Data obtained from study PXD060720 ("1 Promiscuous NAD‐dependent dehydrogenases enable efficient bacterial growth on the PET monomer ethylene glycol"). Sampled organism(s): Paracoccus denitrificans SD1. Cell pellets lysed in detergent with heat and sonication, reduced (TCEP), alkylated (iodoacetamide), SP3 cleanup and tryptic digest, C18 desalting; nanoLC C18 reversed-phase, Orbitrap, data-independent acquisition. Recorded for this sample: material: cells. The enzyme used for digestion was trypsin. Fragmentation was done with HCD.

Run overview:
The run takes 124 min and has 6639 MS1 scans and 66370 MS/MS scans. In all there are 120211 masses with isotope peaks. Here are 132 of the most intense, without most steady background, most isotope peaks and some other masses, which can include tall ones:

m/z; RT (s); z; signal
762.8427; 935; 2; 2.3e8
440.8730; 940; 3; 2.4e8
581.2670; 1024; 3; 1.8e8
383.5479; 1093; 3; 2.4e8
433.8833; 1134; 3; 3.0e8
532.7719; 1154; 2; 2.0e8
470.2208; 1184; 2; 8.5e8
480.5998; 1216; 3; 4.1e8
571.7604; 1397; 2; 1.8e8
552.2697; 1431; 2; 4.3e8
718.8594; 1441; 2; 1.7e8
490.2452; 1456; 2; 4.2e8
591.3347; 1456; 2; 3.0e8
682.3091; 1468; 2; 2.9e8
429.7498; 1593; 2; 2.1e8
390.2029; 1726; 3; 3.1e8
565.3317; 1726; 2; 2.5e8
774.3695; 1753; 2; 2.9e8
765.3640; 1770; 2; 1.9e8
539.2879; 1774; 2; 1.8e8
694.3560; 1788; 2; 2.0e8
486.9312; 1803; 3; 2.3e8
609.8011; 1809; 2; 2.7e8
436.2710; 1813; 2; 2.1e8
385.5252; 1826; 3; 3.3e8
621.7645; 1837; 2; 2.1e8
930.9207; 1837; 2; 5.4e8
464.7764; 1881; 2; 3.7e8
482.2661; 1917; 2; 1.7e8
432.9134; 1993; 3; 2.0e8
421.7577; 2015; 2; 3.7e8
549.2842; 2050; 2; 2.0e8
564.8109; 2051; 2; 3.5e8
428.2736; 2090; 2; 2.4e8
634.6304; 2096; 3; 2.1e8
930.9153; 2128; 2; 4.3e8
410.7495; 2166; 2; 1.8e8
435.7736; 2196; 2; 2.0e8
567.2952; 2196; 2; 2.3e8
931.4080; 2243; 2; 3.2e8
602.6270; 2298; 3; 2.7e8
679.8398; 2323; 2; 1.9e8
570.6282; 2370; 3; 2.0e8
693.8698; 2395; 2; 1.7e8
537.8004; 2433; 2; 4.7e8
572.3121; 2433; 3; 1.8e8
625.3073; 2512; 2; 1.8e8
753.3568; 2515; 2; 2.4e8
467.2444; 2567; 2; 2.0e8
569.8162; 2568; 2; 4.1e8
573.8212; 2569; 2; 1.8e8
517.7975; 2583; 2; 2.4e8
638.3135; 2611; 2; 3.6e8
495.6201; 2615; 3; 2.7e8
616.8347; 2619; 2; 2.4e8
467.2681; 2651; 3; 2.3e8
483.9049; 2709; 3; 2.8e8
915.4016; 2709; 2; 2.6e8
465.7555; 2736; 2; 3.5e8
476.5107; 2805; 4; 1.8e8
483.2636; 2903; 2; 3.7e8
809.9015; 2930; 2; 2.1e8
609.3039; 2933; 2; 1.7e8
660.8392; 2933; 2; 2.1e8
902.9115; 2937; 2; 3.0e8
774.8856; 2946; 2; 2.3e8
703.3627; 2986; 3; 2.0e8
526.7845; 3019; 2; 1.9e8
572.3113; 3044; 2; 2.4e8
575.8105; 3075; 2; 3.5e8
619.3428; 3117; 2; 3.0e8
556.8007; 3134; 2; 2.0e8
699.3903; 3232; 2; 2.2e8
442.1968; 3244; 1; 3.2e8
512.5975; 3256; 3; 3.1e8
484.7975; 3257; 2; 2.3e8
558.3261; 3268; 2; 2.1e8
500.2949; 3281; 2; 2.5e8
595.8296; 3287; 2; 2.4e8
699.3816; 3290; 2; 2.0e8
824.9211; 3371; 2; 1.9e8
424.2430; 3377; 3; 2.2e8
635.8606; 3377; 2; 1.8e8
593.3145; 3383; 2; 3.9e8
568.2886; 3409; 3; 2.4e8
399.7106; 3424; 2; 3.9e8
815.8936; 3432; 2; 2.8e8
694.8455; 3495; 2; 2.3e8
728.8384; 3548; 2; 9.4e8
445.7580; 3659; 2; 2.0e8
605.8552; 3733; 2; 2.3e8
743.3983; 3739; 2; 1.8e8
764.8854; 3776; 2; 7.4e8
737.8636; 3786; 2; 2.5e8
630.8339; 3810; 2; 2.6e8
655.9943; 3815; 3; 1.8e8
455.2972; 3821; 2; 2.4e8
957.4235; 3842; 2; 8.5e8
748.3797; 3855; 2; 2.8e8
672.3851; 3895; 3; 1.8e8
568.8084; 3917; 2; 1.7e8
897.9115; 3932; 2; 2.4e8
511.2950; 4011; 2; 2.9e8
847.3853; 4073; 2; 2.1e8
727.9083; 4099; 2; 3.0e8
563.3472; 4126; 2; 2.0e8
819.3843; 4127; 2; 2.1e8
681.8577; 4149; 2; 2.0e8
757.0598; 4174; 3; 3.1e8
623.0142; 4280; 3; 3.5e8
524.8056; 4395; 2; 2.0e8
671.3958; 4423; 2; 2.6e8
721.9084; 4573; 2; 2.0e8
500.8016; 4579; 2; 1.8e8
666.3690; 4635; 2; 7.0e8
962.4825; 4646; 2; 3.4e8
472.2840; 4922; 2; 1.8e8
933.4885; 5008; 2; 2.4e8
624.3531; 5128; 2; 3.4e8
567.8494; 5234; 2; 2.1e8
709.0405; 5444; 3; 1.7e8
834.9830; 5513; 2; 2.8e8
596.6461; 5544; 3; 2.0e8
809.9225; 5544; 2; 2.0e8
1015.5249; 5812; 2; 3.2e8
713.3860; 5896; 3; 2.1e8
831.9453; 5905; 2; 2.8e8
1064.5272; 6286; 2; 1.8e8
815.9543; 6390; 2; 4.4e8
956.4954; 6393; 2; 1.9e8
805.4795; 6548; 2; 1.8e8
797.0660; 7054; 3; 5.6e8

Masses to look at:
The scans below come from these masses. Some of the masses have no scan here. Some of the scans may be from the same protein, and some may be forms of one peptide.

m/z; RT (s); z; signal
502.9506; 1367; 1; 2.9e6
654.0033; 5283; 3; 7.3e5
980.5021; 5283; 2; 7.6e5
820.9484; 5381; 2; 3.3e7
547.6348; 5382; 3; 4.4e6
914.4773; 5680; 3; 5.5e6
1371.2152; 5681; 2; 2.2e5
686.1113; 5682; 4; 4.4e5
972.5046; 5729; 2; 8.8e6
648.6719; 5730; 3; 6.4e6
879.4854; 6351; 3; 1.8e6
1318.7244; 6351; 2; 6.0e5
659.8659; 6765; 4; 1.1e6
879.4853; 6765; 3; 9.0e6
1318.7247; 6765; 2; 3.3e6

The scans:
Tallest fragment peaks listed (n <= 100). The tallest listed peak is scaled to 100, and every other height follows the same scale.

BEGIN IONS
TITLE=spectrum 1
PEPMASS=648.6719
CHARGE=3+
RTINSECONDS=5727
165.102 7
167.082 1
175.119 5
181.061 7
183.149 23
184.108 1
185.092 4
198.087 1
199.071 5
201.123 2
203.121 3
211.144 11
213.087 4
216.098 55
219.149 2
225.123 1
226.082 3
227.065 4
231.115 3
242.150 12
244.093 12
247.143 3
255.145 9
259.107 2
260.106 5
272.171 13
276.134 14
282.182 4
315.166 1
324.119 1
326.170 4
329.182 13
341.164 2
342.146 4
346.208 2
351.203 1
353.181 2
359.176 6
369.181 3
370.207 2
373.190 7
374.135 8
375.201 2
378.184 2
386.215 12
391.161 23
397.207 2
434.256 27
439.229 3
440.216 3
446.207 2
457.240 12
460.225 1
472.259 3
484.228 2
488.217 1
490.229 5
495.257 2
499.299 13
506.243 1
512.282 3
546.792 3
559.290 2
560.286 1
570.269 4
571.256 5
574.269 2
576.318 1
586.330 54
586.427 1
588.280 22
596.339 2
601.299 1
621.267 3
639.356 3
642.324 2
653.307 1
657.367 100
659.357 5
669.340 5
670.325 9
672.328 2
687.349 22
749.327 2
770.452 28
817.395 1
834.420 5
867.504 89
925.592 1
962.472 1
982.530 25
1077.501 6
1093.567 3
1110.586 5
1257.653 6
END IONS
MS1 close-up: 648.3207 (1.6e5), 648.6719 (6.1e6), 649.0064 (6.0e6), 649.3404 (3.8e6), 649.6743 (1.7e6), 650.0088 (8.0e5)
Sequences that fit:
1) SQIQMVFQDPLASLNPR (high, 99%)
Matched peaks: 175.119 y1, 272.171 y2, 386.215 y3, 499.299 y4, 586.330 y5, 657.367 y6, 770.452 y7, 867.504 y8, 434.256 y8^2, 982.530 y9, 1110.586 y10, 1257.653 y11, 216.098 b2, 329.182 b3, 457.240 b4, 588.280 b5, 687.349 b6, 834.420 b7, 962.472 b8, 1077.501 b9, 255.145 y2-17, 639.356 y6-18, 1093.567 y10-17, 546.792 y10-18^2, 198.087 b2-18, 199.071 b2-17, 439.229 b4-18, 440.216 b4-17, 570.269 b5-18, 571.256 b5-17, 669.340 b6-18, 670.325 b6-17, 817.395 b7-17, 560.286 a5, 659.357 a6, 183.149 internal PL-28, 185.092 internal DP-28, 201.123 internal SL, 203.121 internal MV-28, 211.144 internal PL, 213.087 internal DP, 219.149 internal VF-28, 231.115 internal MV, 242.150 internal QI, 244.093 internal QD, 247.143 internal VF, 260.106 internal QM, 276.134 internal FQ, 282.182 internal PLA, 315.166 internal SLN, 326.170 internal DPL, 359.176 internal QMV, 370.207 internal QIQ, 373.190 internal IQM, 375.201 internal VFQ, 378.184 internal MVF, 391.161 internal FQD, 397.207 internal DPLA, 472.259 internal IQMV, 488.217 internal FQDP, 490.229 internal VFQD, 506.243 internal QMVF, 596.339 internal PLASLN

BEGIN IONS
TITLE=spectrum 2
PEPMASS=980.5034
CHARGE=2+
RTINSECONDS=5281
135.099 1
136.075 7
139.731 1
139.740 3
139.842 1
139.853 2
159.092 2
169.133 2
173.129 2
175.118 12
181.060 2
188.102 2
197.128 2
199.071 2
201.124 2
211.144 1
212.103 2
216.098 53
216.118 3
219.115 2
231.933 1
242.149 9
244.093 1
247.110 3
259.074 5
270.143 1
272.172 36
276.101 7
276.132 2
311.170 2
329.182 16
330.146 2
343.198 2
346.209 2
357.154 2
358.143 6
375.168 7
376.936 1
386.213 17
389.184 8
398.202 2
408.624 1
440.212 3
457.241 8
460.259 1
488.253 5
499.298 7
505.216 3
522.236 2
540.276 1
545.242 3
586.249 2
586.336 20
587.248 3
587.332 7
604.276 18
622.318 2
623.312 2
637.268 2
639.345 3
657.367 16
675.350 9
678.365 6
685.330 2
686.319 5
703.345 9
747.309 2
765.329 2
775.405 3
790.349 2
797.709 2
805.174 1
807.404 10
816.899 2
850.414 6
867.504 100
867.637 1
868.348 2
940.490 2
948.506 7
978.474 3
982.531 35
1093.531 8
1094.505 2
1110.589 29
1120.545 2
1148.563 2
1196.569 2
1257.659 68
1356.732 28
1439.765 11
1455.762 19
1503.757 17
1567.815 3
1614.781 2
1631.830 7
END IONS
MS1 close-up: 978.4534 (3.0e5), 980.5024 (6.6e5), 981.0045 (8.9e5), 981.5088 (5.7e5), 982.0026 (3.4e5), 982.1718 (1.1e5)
Relative to scan 1, the neutral mass is about 16.00 Da heavier. The peaks in common include scan 1's y3, y4, y5, y6, y8, y9, y10 and y11. Moved by the same mass: that scan's b5 to 604.276, b6 to 703.345, b7 to 850.414, b8 to 978.474.
Sequences that fit:
1) SQIQM(ox)VFQDPLASLNPR (high, 99%)
Matched peaks: 175.118 y1, 272.172 y2, 386.213 y3, 499.298 y4, 586.336 y5, 657.367 y6, 867.504 y8, 982.531 y9, 1110.589 y10, 1257.659 y11, 1356.732 y12, 1503.757 y13, 1631.830 y14, 216.098 b2, 329.182 b3, 457.241 b4, 604.276 b5, 703.345 b6, 850.414 b7, 978.474 b8, 1439.765 y13-64, 1567.815 y14-64, 1614.781 y14-17, 807.404 y14-18^2, 199.071 b2-17, 311.170 b3-18, 440.212 b4-17, 540.276 b5-64, 587.248 b5-17, 639.345 b6-64, 685.330 b6-18, 686.319 b6-17, 188.102 a2, 675.350 a6, 948.506 precursor-64^2, 173.129 internal SL-28, 201.124 internal SL, 211.144 internal PL, 212.103 internal NP, 219.115 internal M(ox)V-28, 242.149 internal QI, 244.093 internal QD, 247.110 internal M(ox)V, 276.101 internal QM(ox), 276.132 internal FQ, 375.168 internal QM(ox)V, 389.184 internal IQM(ox), 488.253 internal IQM(ox)V, 522.236 internal QM(ox)VF

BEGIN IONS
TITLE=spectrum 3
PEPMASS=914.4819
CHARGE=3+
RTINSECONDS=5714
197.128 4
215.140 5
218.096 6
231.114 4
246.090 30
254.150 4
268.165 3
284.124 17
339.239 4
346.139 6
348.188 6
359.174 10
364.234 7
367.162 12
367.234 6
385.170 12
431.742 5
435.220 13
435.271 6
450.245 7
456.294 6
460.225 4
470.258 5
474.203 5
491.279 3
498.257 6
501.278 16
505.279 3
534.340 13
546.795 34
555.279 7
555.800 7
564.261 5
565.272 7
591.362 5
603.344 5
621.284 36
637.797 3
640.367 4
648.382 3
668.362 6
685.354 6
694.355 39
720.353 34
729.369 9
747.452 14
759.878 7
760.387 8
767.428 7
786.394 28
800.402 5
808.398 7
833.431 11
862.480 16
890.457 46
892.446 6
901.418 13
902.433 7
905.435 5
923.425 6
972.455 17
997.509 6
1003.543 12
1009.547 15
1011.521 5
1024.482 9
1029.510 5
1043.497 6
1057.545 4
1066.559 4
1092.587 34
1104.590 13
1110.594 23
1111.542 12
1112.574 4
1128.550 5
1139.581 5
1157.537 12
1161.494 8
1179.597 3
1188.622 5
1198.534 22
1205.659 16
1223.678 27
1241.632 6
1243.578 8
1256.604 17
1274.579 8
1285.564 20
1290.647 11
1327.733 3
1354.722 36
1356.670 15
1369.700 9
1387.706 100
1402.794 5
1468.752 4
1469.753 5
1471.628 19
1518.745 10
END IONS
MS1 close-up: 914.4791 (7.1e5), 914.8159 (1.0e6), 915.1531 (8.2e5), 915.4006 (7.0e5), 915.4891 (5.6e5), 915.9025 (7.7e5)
Sequences that fit:
1) LLHAVGGVDFTLMPGETLGIVGESGSGK (fairly high, 90%)
Matched peaks: 348.188 y4, 435.220 y5, 564.261 y6, 621.284 y7, 720.353 y8, 833.431 y9, 890.457 y10, 1003.543 y11, 1104.590 y12, 1290.647 y14, 1387.706 y15, 694.355 y15^2, 1518.745 y16, 759.878 y16^2, 364.234 b3, 435.271 b4, 534.340 b5, 591.362 b6, 648.382 b7, 747.452 b8, 862.480 b9, 431.742 b9^2, 1009.547 b10, 505.279 b10^2, 1110.594 b11, 555.800 b11^2, 1223.678 b12, 1354.722 b13, 1369.700 y15-18, 685.354 y15-18^2, 1092.587 b11-18, 546.795 b11-18^2, 1205.659 b12-18, 1188.622 b24-18^2, 197.128 internal TL-18, 215.140 internal TL, 284.124 internal PGE, 385.170 internal PGET, 498.257 internal PGETL, 555.279 internal PGETLG, 760.387 y16^2 M+1

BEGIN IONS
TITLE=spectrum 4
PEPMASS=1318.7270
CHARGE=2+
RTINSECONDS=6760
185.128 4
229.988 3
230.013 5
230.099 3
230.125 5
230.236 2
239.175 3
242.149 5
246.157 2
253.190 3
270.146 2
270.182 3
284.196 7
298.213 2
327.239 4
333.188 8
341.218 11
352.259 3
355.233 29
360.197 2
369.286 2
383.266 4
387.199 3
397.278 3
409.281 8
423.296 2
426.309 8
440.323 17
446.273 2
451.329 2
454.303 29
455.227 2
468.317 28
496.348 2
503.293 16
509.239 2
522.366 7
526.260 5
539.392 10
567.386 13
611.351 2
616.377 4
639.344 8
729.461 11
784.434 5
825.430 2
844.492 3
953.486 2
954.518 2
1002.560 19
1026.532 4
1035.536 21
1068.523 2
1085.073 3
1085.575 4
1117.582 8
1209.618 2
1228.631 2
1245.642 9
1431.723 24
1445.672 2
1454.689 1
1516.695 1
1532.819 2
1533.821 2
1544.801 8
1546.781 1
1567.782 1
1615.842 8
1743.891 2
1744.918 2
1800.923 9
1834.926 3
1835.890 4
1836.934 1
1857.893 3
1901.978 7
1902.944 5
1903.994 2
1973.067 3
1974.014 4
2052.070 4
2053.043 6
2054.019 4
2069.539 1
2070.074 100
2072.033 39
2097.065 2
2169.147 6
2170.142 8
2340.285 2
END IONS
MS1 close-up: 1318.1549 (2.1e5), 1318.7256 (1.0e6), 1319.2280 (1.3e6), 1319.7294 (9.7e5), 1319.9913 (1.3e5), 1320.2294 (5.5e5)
Sequences that fit:
1) ALIGLVPATGQAIWQDGTDLIGLSAR (high, 99%)
Matched peaks: 246.157 y2, 333.188 y3, 446.273 y4, 503.293 y5, 616.377 y6, 729.461 y7, 844.492 y8, 1002.560 y10, 1117.582 y11, 1245.642 y12, 1431.723 y13, 1544.801 y14, 1615.842 y15, 1743.891 y16, 1800.923 y17, 1901.978 y18, 2070.074 y20, 1035.536 y20^2, 2169.147 y21, 1085.073 y21^2, 185.128 b2, 298.213 b3, 355.233 b4, 468.317 b5, 567.386 b6, 1228.631 y12-17, 2052.070 y20-18, 2053.043 y20-17, 1026.532 y20-18^2, 327.239 a4, 440.323 a5, 539.392 a6, 270.146 internal PAT, 270.182 internal GLV, 284.196 internal LIG, 383.266 internal IGLV, 397.278 internal LIGL, 455.227 internal PATGQ, 526.260 internal PATGQA, 1085.575 y21^2 M+1, 2170.142 y21 M+1

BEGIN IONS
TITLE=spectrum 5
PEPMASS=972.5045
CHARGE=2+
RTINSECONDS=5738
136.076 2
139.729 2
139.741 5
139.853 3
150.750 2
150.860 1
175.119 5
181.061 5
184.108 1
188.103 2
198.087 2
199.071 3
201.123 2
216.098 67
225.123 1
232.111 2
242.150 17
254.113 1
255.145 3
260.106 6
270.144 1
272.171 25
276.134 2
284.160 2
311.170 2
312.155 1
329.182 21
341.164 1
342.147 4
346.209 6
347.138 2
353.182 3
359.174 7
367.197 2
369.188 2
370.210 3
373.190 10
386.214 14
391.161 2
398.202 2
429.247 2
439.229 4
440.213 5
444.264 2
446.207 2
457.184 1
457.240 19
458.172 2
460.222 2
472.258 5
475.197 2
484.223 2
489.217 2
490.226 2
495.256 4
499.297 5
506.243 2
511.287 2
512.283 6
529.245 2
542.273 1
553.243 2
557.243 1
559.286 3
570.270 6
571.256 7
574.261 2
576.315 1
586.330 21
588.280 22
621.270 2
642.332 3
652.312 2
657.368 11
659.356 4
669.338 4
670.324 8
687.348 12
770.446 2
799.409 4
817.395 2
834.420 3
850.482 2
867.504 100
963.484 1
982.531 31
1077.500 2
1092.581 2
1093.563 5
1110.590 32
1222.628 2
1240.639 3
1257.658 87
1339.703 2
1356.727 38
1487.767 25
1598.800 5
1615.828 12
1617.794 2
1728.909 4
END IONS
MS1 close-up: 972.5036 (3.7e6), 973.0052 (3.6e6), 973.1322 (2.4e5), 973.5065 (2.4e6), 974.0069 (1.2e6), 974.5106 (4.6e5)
The same neutral mass as scan 1, at another charge and at about the same time. Shared peaks include that scan's y4, y5, y6, y7, y8, y9, y10 and y11.
Sequences that fit:
1) SQIQMVFQDPLASLNPR (high, 99%)
Matched peaks: 175.119 y1, 272.171 y2, 386.214 y3, 499.297 y4, 586.330 y5, 657.368 y6, 770.446 y7, 867.504 y8, 982.531 y9, 1110.590 y10, 1257.658 y11, 1356.727 y12, 1487.767 y13, 1615.828 y14, 1728.909 y15, 216.098 b2, 329.182 b3, 457.240 b4, 588.280 b5, 687.348 b6, 834.420 b7, 1077.500 b9, 255.145 y2-17, 369.188 y3-17, 850.482 y8-17, 1092.581 y10-18, 1093.563 y10-17, 1240.639 y11-17, 1339.703 y12-17, 1598.800 y14-17, 799.409 y14-18^2, 198.087 b2-18, 199.071 b2-17, 311.170 b3-18, 312.155 b3-17, 439.229 b4-18, 440.213 b4-17, 570.270 b5-18, 571.256 b5-17, 669.338 b6-18, 670.324 b6-17, 817.395 b7-17, 188.103 a2, 429.247 a4, 659.356 a6, 201.123 internal SL, 232.111 internal QM-28, 242.150 internal QI, 260.106 internal QM, 276.134 internal FQ, 359.174 internal QMV, 370.210 internal QIQ, 373.190 internal IQM, 391.161 internal FQD, 472.258 internal IQMV, 490.226 internal VFQD, 506.243 internal QMVF

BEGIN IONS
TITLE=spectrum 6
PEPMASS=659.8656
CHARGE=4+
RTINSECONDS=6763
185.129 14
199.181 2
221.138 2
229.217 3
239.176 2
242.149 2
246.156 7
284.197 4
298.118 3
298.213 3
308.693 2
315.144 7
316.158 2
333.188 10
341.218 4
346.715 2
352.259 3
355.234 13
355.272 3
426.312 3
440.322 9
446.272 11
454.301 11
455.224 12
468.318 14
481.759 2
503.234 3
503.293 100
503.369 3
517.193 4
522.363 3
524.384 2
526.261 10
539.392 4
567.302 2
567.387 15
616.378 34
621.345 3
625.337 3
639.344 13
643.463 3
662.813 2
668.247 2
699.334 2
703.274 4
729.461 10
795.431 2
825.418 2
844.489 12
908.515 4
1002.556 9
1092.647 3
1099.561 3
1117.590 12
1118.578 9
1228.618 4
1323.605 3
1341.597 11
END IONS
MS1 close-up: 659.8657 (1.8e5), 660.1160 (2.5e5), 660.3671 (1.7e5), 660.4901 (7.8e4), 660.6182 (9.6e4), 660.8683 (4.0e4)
Same neutral mass as scan 4, in a different charge state and at about the same time. Shared peaks include scan 4's y3, y4, y5, y6, y7, y8, y10 and y11.
Sequences that fit:
1) ALIGLVPATGQAIWQDGTDLIGLSAR (high, 99%)
Matched peaks: 246.156 y2, 333.188 y3, 446.272 y4, 503.293 y5, 616.378 y6, 308.693 y6^2, 729.461 y7, 844.489 y8, 1002.556 y10, 1117.590 y11, 185.129 b2, 298.213 b3, 355.234 b4, 468.318 b5, 567.387 b6, 1092.647 b12, 316.158 y3-17, 1228.618 y12-17, 440.322 a5, 539.392 a6, 284.197 internal LIG, 315.144 internal WQ, 455.224 internal PATGQ, 526.261 internal PATGQA

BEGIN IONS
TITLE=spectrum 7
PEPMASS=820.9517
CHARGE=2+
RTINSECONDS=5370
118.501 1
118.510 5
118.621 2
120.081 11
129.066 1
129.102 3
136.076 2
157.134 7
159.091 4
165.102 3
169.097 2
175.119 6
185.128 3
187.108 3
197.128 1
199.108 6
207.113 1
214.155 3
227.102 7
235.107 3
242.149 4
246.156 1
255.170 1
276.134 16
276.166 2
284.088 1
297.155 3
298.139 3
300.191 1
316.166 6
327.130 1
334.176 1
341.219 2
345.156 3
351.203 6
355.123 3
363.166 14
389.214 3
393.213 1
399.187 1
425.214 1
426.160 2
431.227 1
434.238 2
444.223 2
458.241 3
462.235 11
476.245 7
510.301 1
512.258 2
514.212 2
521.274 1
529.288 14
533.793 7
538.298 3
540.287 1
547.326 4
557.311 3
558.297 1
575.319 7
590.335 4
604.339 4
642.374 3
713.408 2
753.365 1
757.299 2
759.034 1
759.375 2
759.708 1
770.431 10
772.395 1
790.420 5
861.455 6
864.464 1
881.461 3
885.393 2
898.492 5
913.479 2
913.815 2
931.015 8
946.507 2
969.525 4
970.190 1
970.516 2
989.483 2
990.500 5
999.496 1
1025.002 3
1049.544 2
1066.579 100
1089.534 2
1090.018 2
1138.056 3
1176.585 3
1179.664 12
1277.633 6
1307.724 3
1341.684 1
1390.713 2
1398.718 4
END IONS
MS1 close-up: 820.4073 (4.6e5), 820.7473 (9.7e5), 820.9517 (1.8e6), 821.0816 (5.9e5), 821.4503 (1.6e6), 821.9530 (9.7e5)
Sequences that fit:
1) VSFQLPAQGALPWAR (high, 99%)
Matched peaks: 175.119 y1, 246.156 y2, 529.288 y4, 642.374 y5, 713.408 y6, 770.431 y7, 898.492 y8, 969.525 y9, 1066.579 y10, 533.793 y10^2, 1179.664 y11, 590.335 y11^2, 1307.724 y12, 187.108 b2, 334.176 b3, 462.235 b4, 575.319 b5, 512.258 y4-17, 881.461 y8-17, 1049.544 y10-17, 169.097 b2-18, 316.166 b3-18, 444.223 b4-18, 557.311 b5-18, 558.297 b5-17, 434.238 a4, 547.326 a5, 129.066 internal GA, 157.134 internal AL-28, 185.128 internal AL, 207.113 internal SF-28, 214.155 internal QL-28, 235.107 internal SF, 242.149 internal QL, 276.134 internal FQ, 297.155 internal PAQ, 345.156 internal SFQ-18, 363.166 internal SFQ, 425.214 internal PAQGA, 538.298 internal PAQGAL, 120.081 Imm-F, 159.091 Imm-W

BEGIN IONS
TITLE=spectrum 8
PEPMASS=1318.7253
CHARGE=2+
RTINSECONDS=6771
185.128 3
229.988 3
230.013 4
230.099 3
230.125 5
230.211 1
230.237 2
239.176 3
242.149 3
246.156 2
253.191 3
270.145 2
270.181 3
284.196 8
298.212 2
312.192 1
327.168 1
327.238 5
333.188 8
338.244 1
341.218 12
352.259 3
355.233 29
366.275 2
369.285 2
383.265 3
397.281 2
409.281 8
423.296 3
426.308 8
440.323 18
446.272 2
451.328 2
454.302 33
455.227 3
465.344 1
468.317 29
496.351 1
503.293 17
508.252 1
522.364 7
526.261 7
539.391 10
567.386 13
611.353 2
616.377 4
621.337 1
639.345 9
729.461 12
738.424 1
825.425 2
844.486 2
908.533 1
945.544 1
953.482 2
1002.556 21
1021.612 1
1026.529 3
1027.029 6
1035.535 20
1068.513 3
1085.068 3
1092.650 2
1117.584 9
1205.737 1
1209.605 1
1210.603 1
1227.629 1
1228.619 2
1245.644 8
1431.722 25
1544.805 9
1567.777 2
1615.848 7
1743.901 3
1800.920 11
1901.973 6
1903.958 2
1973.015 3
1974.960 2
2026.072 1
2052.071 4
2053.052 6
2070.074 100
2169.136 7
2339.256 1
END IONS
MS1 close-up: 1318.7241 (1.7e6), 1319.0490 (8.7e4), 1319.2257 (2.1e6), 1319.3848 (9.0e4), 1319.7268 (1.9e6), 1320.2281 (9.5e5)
The same neutral mass as scan 6, at another charge and at about the same time. Shared peaks include that scan's y3, y4, y5, y6, y7, y8, y10 and y11.
Sequences that fit:
1) ALIGLVPATGQAIWQDGTDLIGLSAR (high, 99%)
Matched peaks: 246.156 y2, 333.188 y3, 446.272 y4, 503.293 y5, 616.377 y6, 729.461 y7, 844.486 y8, 945.544 y9, 1002.556 y10, 1117.584 y11, 1245.644 y12, 1431.722 y13, 1544.805 y14, 1615.848 y15, 1743.901 y16, 1800.920 y17, 1901.973 y18, 1973.015 y19, 2070.074 y20, 1035.535 y20^2, 2169.136 y21, 1085.068 y21^2, 185.128 b2, 298.212 b3, 355.233 b4, 468.317 b5, 567.386 b6, 1021.612 b11, 1092.650 b12, 1227.629 y12-18, 1228.619 y12-17, 2053.052 y20-17, 1026.529 y20-18^2, 1027.029 y20-17^2, 327.238 a4, 440.323 a5, 539.391 a6, 270.145 internal PAT, 270.181 internal GLV, 284.196 internal LIG, 327.168 internal PATG, 383.265 internal IGLV, 397.281 internal LIGL, 455.227 internal PATGQ, 526.261 internal PATGQA

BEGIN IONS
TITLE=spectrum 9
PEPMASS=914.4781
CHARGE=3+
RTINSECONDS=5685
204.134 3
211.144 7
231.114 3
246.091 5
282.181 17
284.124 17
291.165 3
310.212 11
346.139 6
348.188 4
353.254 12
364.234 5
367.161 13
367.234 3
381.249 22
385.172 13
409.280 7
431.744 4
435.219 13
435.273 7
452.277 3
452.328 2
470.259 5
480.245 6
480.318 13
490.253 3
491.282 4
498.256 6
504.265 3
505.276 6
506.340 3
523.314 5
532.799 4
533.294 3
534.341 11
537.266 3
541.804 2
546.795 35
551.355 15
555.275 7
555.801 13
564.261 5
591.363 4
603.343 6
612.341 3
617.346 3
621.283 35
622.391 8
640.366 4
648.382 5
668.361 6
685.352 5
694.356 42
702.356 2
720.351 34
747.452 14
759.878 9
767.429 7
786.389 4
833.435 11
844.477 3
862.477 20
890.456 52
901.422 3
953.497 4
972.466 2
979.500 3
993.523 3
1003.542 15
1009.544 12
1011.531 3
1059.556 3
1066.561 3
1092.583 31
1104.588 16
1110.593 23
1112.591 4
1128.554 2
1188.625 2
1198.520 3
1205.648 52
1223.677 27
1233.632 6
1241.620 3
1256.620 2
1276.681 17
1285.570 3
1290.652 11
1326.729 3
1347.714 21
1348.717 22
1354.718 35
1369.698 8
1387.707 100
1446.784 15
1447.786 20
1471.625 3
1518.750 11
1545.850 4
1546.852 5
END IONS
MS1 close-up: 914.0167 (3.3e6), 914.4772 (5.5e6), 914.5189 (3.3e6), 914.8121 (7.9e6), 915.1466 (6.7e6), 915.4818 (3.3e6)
The same precursor as scan 3 and at about the same time. Shared peaks include that scan's y10, y11, y12, y14, y15, y15^2, y16 and y16^2.
Sequences that fit:
1) LLHAVGGVDFTLMPGETLGIVGESGSGK (high, 99%)
Matched peaks: 204.134 y2, 291.165 y3, 348.188 y4, 435.219 y5, 564.261 y6, 621.283 y7, 720.351 y8, 833.435 y9, 890.456 y10, 1003.542 y11, 1104.588 y12, 1233.632 y13, 1290.652 y14, 1387.707 y15, 694.356 y15^2, 1518.750 y16, 759.878 y16^2, 364.234 b3, 435.273 b4, 534.341 b5, 591.363 b6, 648.382 b7, 747.452 b8, 862.477 b9, 431.744 b9^2, 1009.544 b10, 505.276 b10^2, 1110.593 b11, 555.801 b11^2, 1223.677 b12, 612.341 b12^2, 1354.718 b13, 1011.531 b20^2, 1369.698 y15-18, 685.352 y15-18^2, 1092.583 b11-18, 546.795 b11-18^2, 603.343 b12-18^2, 1188.625 b24-18^2, 1326.729 a13, 284.124 internal PGE, 385.172 internal PGET, 498.256 internal PGETL, 555.275 internal PGETLG

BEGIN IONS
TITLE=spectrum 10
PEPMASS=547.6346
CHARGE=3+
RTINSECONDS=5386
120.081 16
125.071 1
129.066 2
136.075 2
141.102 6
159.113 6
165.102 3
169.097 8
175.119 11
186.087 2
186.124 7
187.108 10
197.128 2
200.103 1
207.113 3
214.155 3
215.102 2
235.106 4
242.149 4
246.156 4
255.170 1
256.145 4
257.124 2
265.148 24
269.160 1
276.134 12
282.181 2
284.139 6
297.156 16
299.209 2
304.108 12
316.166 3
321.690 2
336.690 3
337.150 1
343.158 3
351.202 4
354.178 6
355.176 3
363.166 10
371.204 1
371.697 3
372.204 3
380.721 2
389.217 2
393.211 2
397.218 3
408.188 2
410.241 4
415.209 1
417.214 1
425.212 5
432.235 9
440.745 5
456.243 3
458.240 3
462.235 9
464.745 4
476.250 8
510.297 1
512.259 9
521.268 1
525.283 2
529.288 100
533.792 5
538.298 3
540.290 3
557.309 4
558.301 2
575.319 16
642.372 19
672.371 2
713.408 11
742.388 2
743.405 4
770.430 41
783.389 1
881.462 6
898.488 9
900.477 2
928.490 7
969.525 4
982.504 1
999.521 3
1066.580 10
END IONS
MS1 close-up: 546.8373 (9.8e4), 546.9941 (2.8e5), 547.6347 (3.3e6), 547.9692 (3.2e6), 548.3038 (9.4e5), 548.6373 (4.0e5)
The same neutral mass as scan 7, at another charge and at about the same time. Recurring here: that scan's y4, y5, y6, y7, y8, y9, y10 and y10^2.
Sequences that fit:
1) VSFQLPAQGALPWAR (high, 99%)
Matched peaks: 175.119 y1, 246.156 y2, 432.235 y3, 529.288 y4, 265.148 y4^2, 642.372 y5, 321.690 y5^2, 713.408 y6, 770.430 y7, 898.488 y8, 969.525 y9, 1066.580 y10, 533.792 y10^2, 187.108 b2, 462.235 b4, 575.319 b5, 672.371 b6, 743.405 b7, 928.490 b9, 999.521 b10, 415.209 y3-17, 512.259 y4-17, 881.462 y8-17, 525.283 y10-17^2, 169.097 b2-18, 316.166 b3-18, 557.309 b5-18, 982.504 b10-17, 159.113 a2, 129.066 internal GA, 186.087 internal QG, 200.103 internal AQ, 207.113 internal SF-28, 214.155 internal QL-28, 235.106 internal SF, 242.149 internal QL, 256.145 internal PW-28, 257.124 internal AQG, 276.134 internal FQ, 282.181 internal LPA, 284.139 internal PW, 297.156 internal PAQ, 354.178 internal PAQG, 355.176 internal PWA, 363.166 internal SFQ, 389.217 internal FQL, 410.241 internal QLPA, 425.212 internal PAQGA, 476.250 internal SFQL, 538.298 internal PAQGAL, 120.081 Imm-F

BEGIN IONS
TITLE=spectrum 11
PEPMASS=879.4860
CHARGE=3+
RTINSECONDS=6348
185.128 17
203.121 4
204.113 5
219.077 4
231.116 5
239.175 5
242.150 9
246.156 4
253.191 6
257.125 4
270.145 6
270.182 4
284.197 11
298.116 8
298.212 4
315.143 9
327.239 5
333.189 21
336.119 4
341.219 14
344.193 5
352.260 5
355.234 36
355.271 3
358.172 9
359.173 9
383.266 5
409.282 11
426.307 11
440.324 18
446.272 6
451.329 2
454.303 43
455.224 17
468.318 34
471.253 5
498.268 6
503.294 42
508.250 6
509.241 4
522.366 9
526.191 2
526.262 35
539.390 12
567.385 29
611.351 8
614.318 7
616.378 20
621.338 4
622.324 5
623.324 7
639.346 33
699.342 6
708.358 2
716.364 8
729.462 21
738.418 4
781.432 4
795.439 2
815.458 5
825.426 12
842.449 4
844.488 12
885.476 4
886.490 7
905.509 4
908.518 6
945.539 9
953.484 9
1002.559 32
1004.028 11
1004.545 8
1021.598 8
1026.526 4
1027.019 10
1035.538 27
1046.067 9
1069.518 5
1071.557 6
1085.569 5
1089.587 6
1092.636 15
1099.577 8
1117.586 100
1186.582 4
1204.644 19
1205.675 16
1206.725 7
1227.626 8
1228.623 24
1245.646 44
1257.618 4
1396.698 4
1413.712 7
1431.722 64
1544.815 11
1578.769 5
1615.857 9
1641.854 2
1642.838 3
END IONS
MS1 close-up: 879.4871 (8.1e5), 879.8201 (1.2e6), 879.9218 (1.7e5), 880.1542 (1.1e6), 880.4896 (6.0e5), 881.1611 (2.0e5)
Same neutral mass as scan 8, at another charge, but 7 min earlier. The peaks in common include that scan's y9, y10, y11, y12, y13, y14, y15 and y20^2.
Sequences that fit:
1) ALIGLVPATGQAIWQDGTDLIGLSAR (high, 99%)
Matched peaks: 246.156 y2, 333.189 y3, 446.272 y4, 503.294 y5, 616.378 y6, 729.462 y7, 844.488 y8, 945.539 y9, 1002.559 y10, 1117.586 y11, 1245.646 y12, 623.324 y12^2, 1431.722 y13, 716.364 y13^2, 1544.815 y14, 1615.857 y15, 1035.538 y20^2, 185.128 b2, 298.212 b3, 355.234 b4, 468.318 b5, 567.385 b6, 1021.598 b11, 1092.636 b12, 1099.577 y11-18, 1227.626 y12-18, 1228.623 y12-17, 614.318 y12-18^2, 1413.712 y13-18, 1026.526 y20-18^2, 1027.019 y20-17^2, 327.239 a4, 440.324 a5, 539.390 a6, 257.125 internal GQA, 270.145 internal PAT, 270.182 internal GLV, 284.197 internal LIG, 315.143 internal WQ, 358.172 internal ATGQ, 383.266 internal IGLV, 455.224 internal PATGQ, 526.262 internal PATGQA

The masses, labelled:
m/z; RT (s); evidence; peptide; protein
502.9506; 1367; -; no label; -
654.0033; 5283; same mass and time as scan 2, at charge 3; SQIQM(ox)VFQDPLASLNPR; Oligopeptide/dipeptide ABC transporter, ATPase subunit (A1B1N5)
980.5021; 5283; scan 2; SQIQM(ox)VFQDPLASLNPR; Oligopeptide/dipeptide ABC transporter, ATPase subunit (A1B1N5)
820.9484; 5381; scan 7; VSFQLPAQGALPWAR; Oligopeptide/dipeptide ABC transporter, ATPase subunit (A1B1N5)
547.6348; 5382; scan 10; VSFQLPAQGALPWAR; Oligopeptide/dipeptide ABC transporter, ATPase subunit (A1B1N5)
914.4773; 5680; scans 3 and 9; LLHAVGGVDFTLMPGETLGIVGESGSGK; Oligopeptide/dipeptide ABC transporter, ATPase subunit (A1B1N5)
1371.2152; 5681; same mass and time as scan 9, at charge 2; LLHAVGGVDFTLMPGETLGIVGESGSGK; Oligopeptide/dipeptide ABC transporter, ATPase subunit (A1B1N5)
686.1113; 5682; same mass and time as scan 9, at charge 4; LLHAVGGVDFTLMPGETLGIVGESGSGK; Oligopeptide/dipeptide ABC transporter, ATPase subunit (A1B1N5)
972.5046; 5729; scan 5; SQIQMVFQDPLASLNPR; Oligopeptide/dipeptide ABC transporter, ATPase subunit (A1B1N5)
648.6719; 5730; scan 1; SQIQMVFQDPLASLNPR; Oligopeptide/dipeptide ABC transporter, ATPase subunit (A1B1N5)
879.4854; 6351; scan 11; ALIGLVPATGQAIWQDGTDLIGLSAR; Oligopeptide/dipeptide ABC transporter, ATPase subunit (A1B1N5)
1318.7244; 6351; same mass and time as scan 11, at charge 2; ALIGLVPATGQAIWQDGTDLIGLSAR; Oligopeptide/dipeptide ABC transporter, ATPase subunit (A1B1N5)
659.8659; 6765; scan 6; ALIGLVPATGQAIWQDGTDLIGLSAR; Oligopeptide/dipeptide ABC transporter, ATPase subunit (A1B1N5)
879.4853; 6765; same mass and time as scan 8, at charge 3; ALIGLVPATGQAIWQDGTDLIGLSAR; Oligopeptide/dipeptide ABC transporter, ATPase subunit (A1B1N5)
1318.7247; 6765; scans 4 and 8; ALIGLVPATGQAIWQDGTDLIGLSAR; Oligopeptide/dipeptide ABC transporter, ATPase subunit (A1B1N5)

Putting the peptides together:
- Scans 1, 2, 3, 4, 5, 6, 7, 8, 9, 10 and 11: 4 peptides of Oligopeptide/dipeptide ABC transporter, ATPase subunit (Pden_1324, A1B1N5). These scans cover residues 14-28, 31-58, 64-89 and 96-112 of its 337 residues.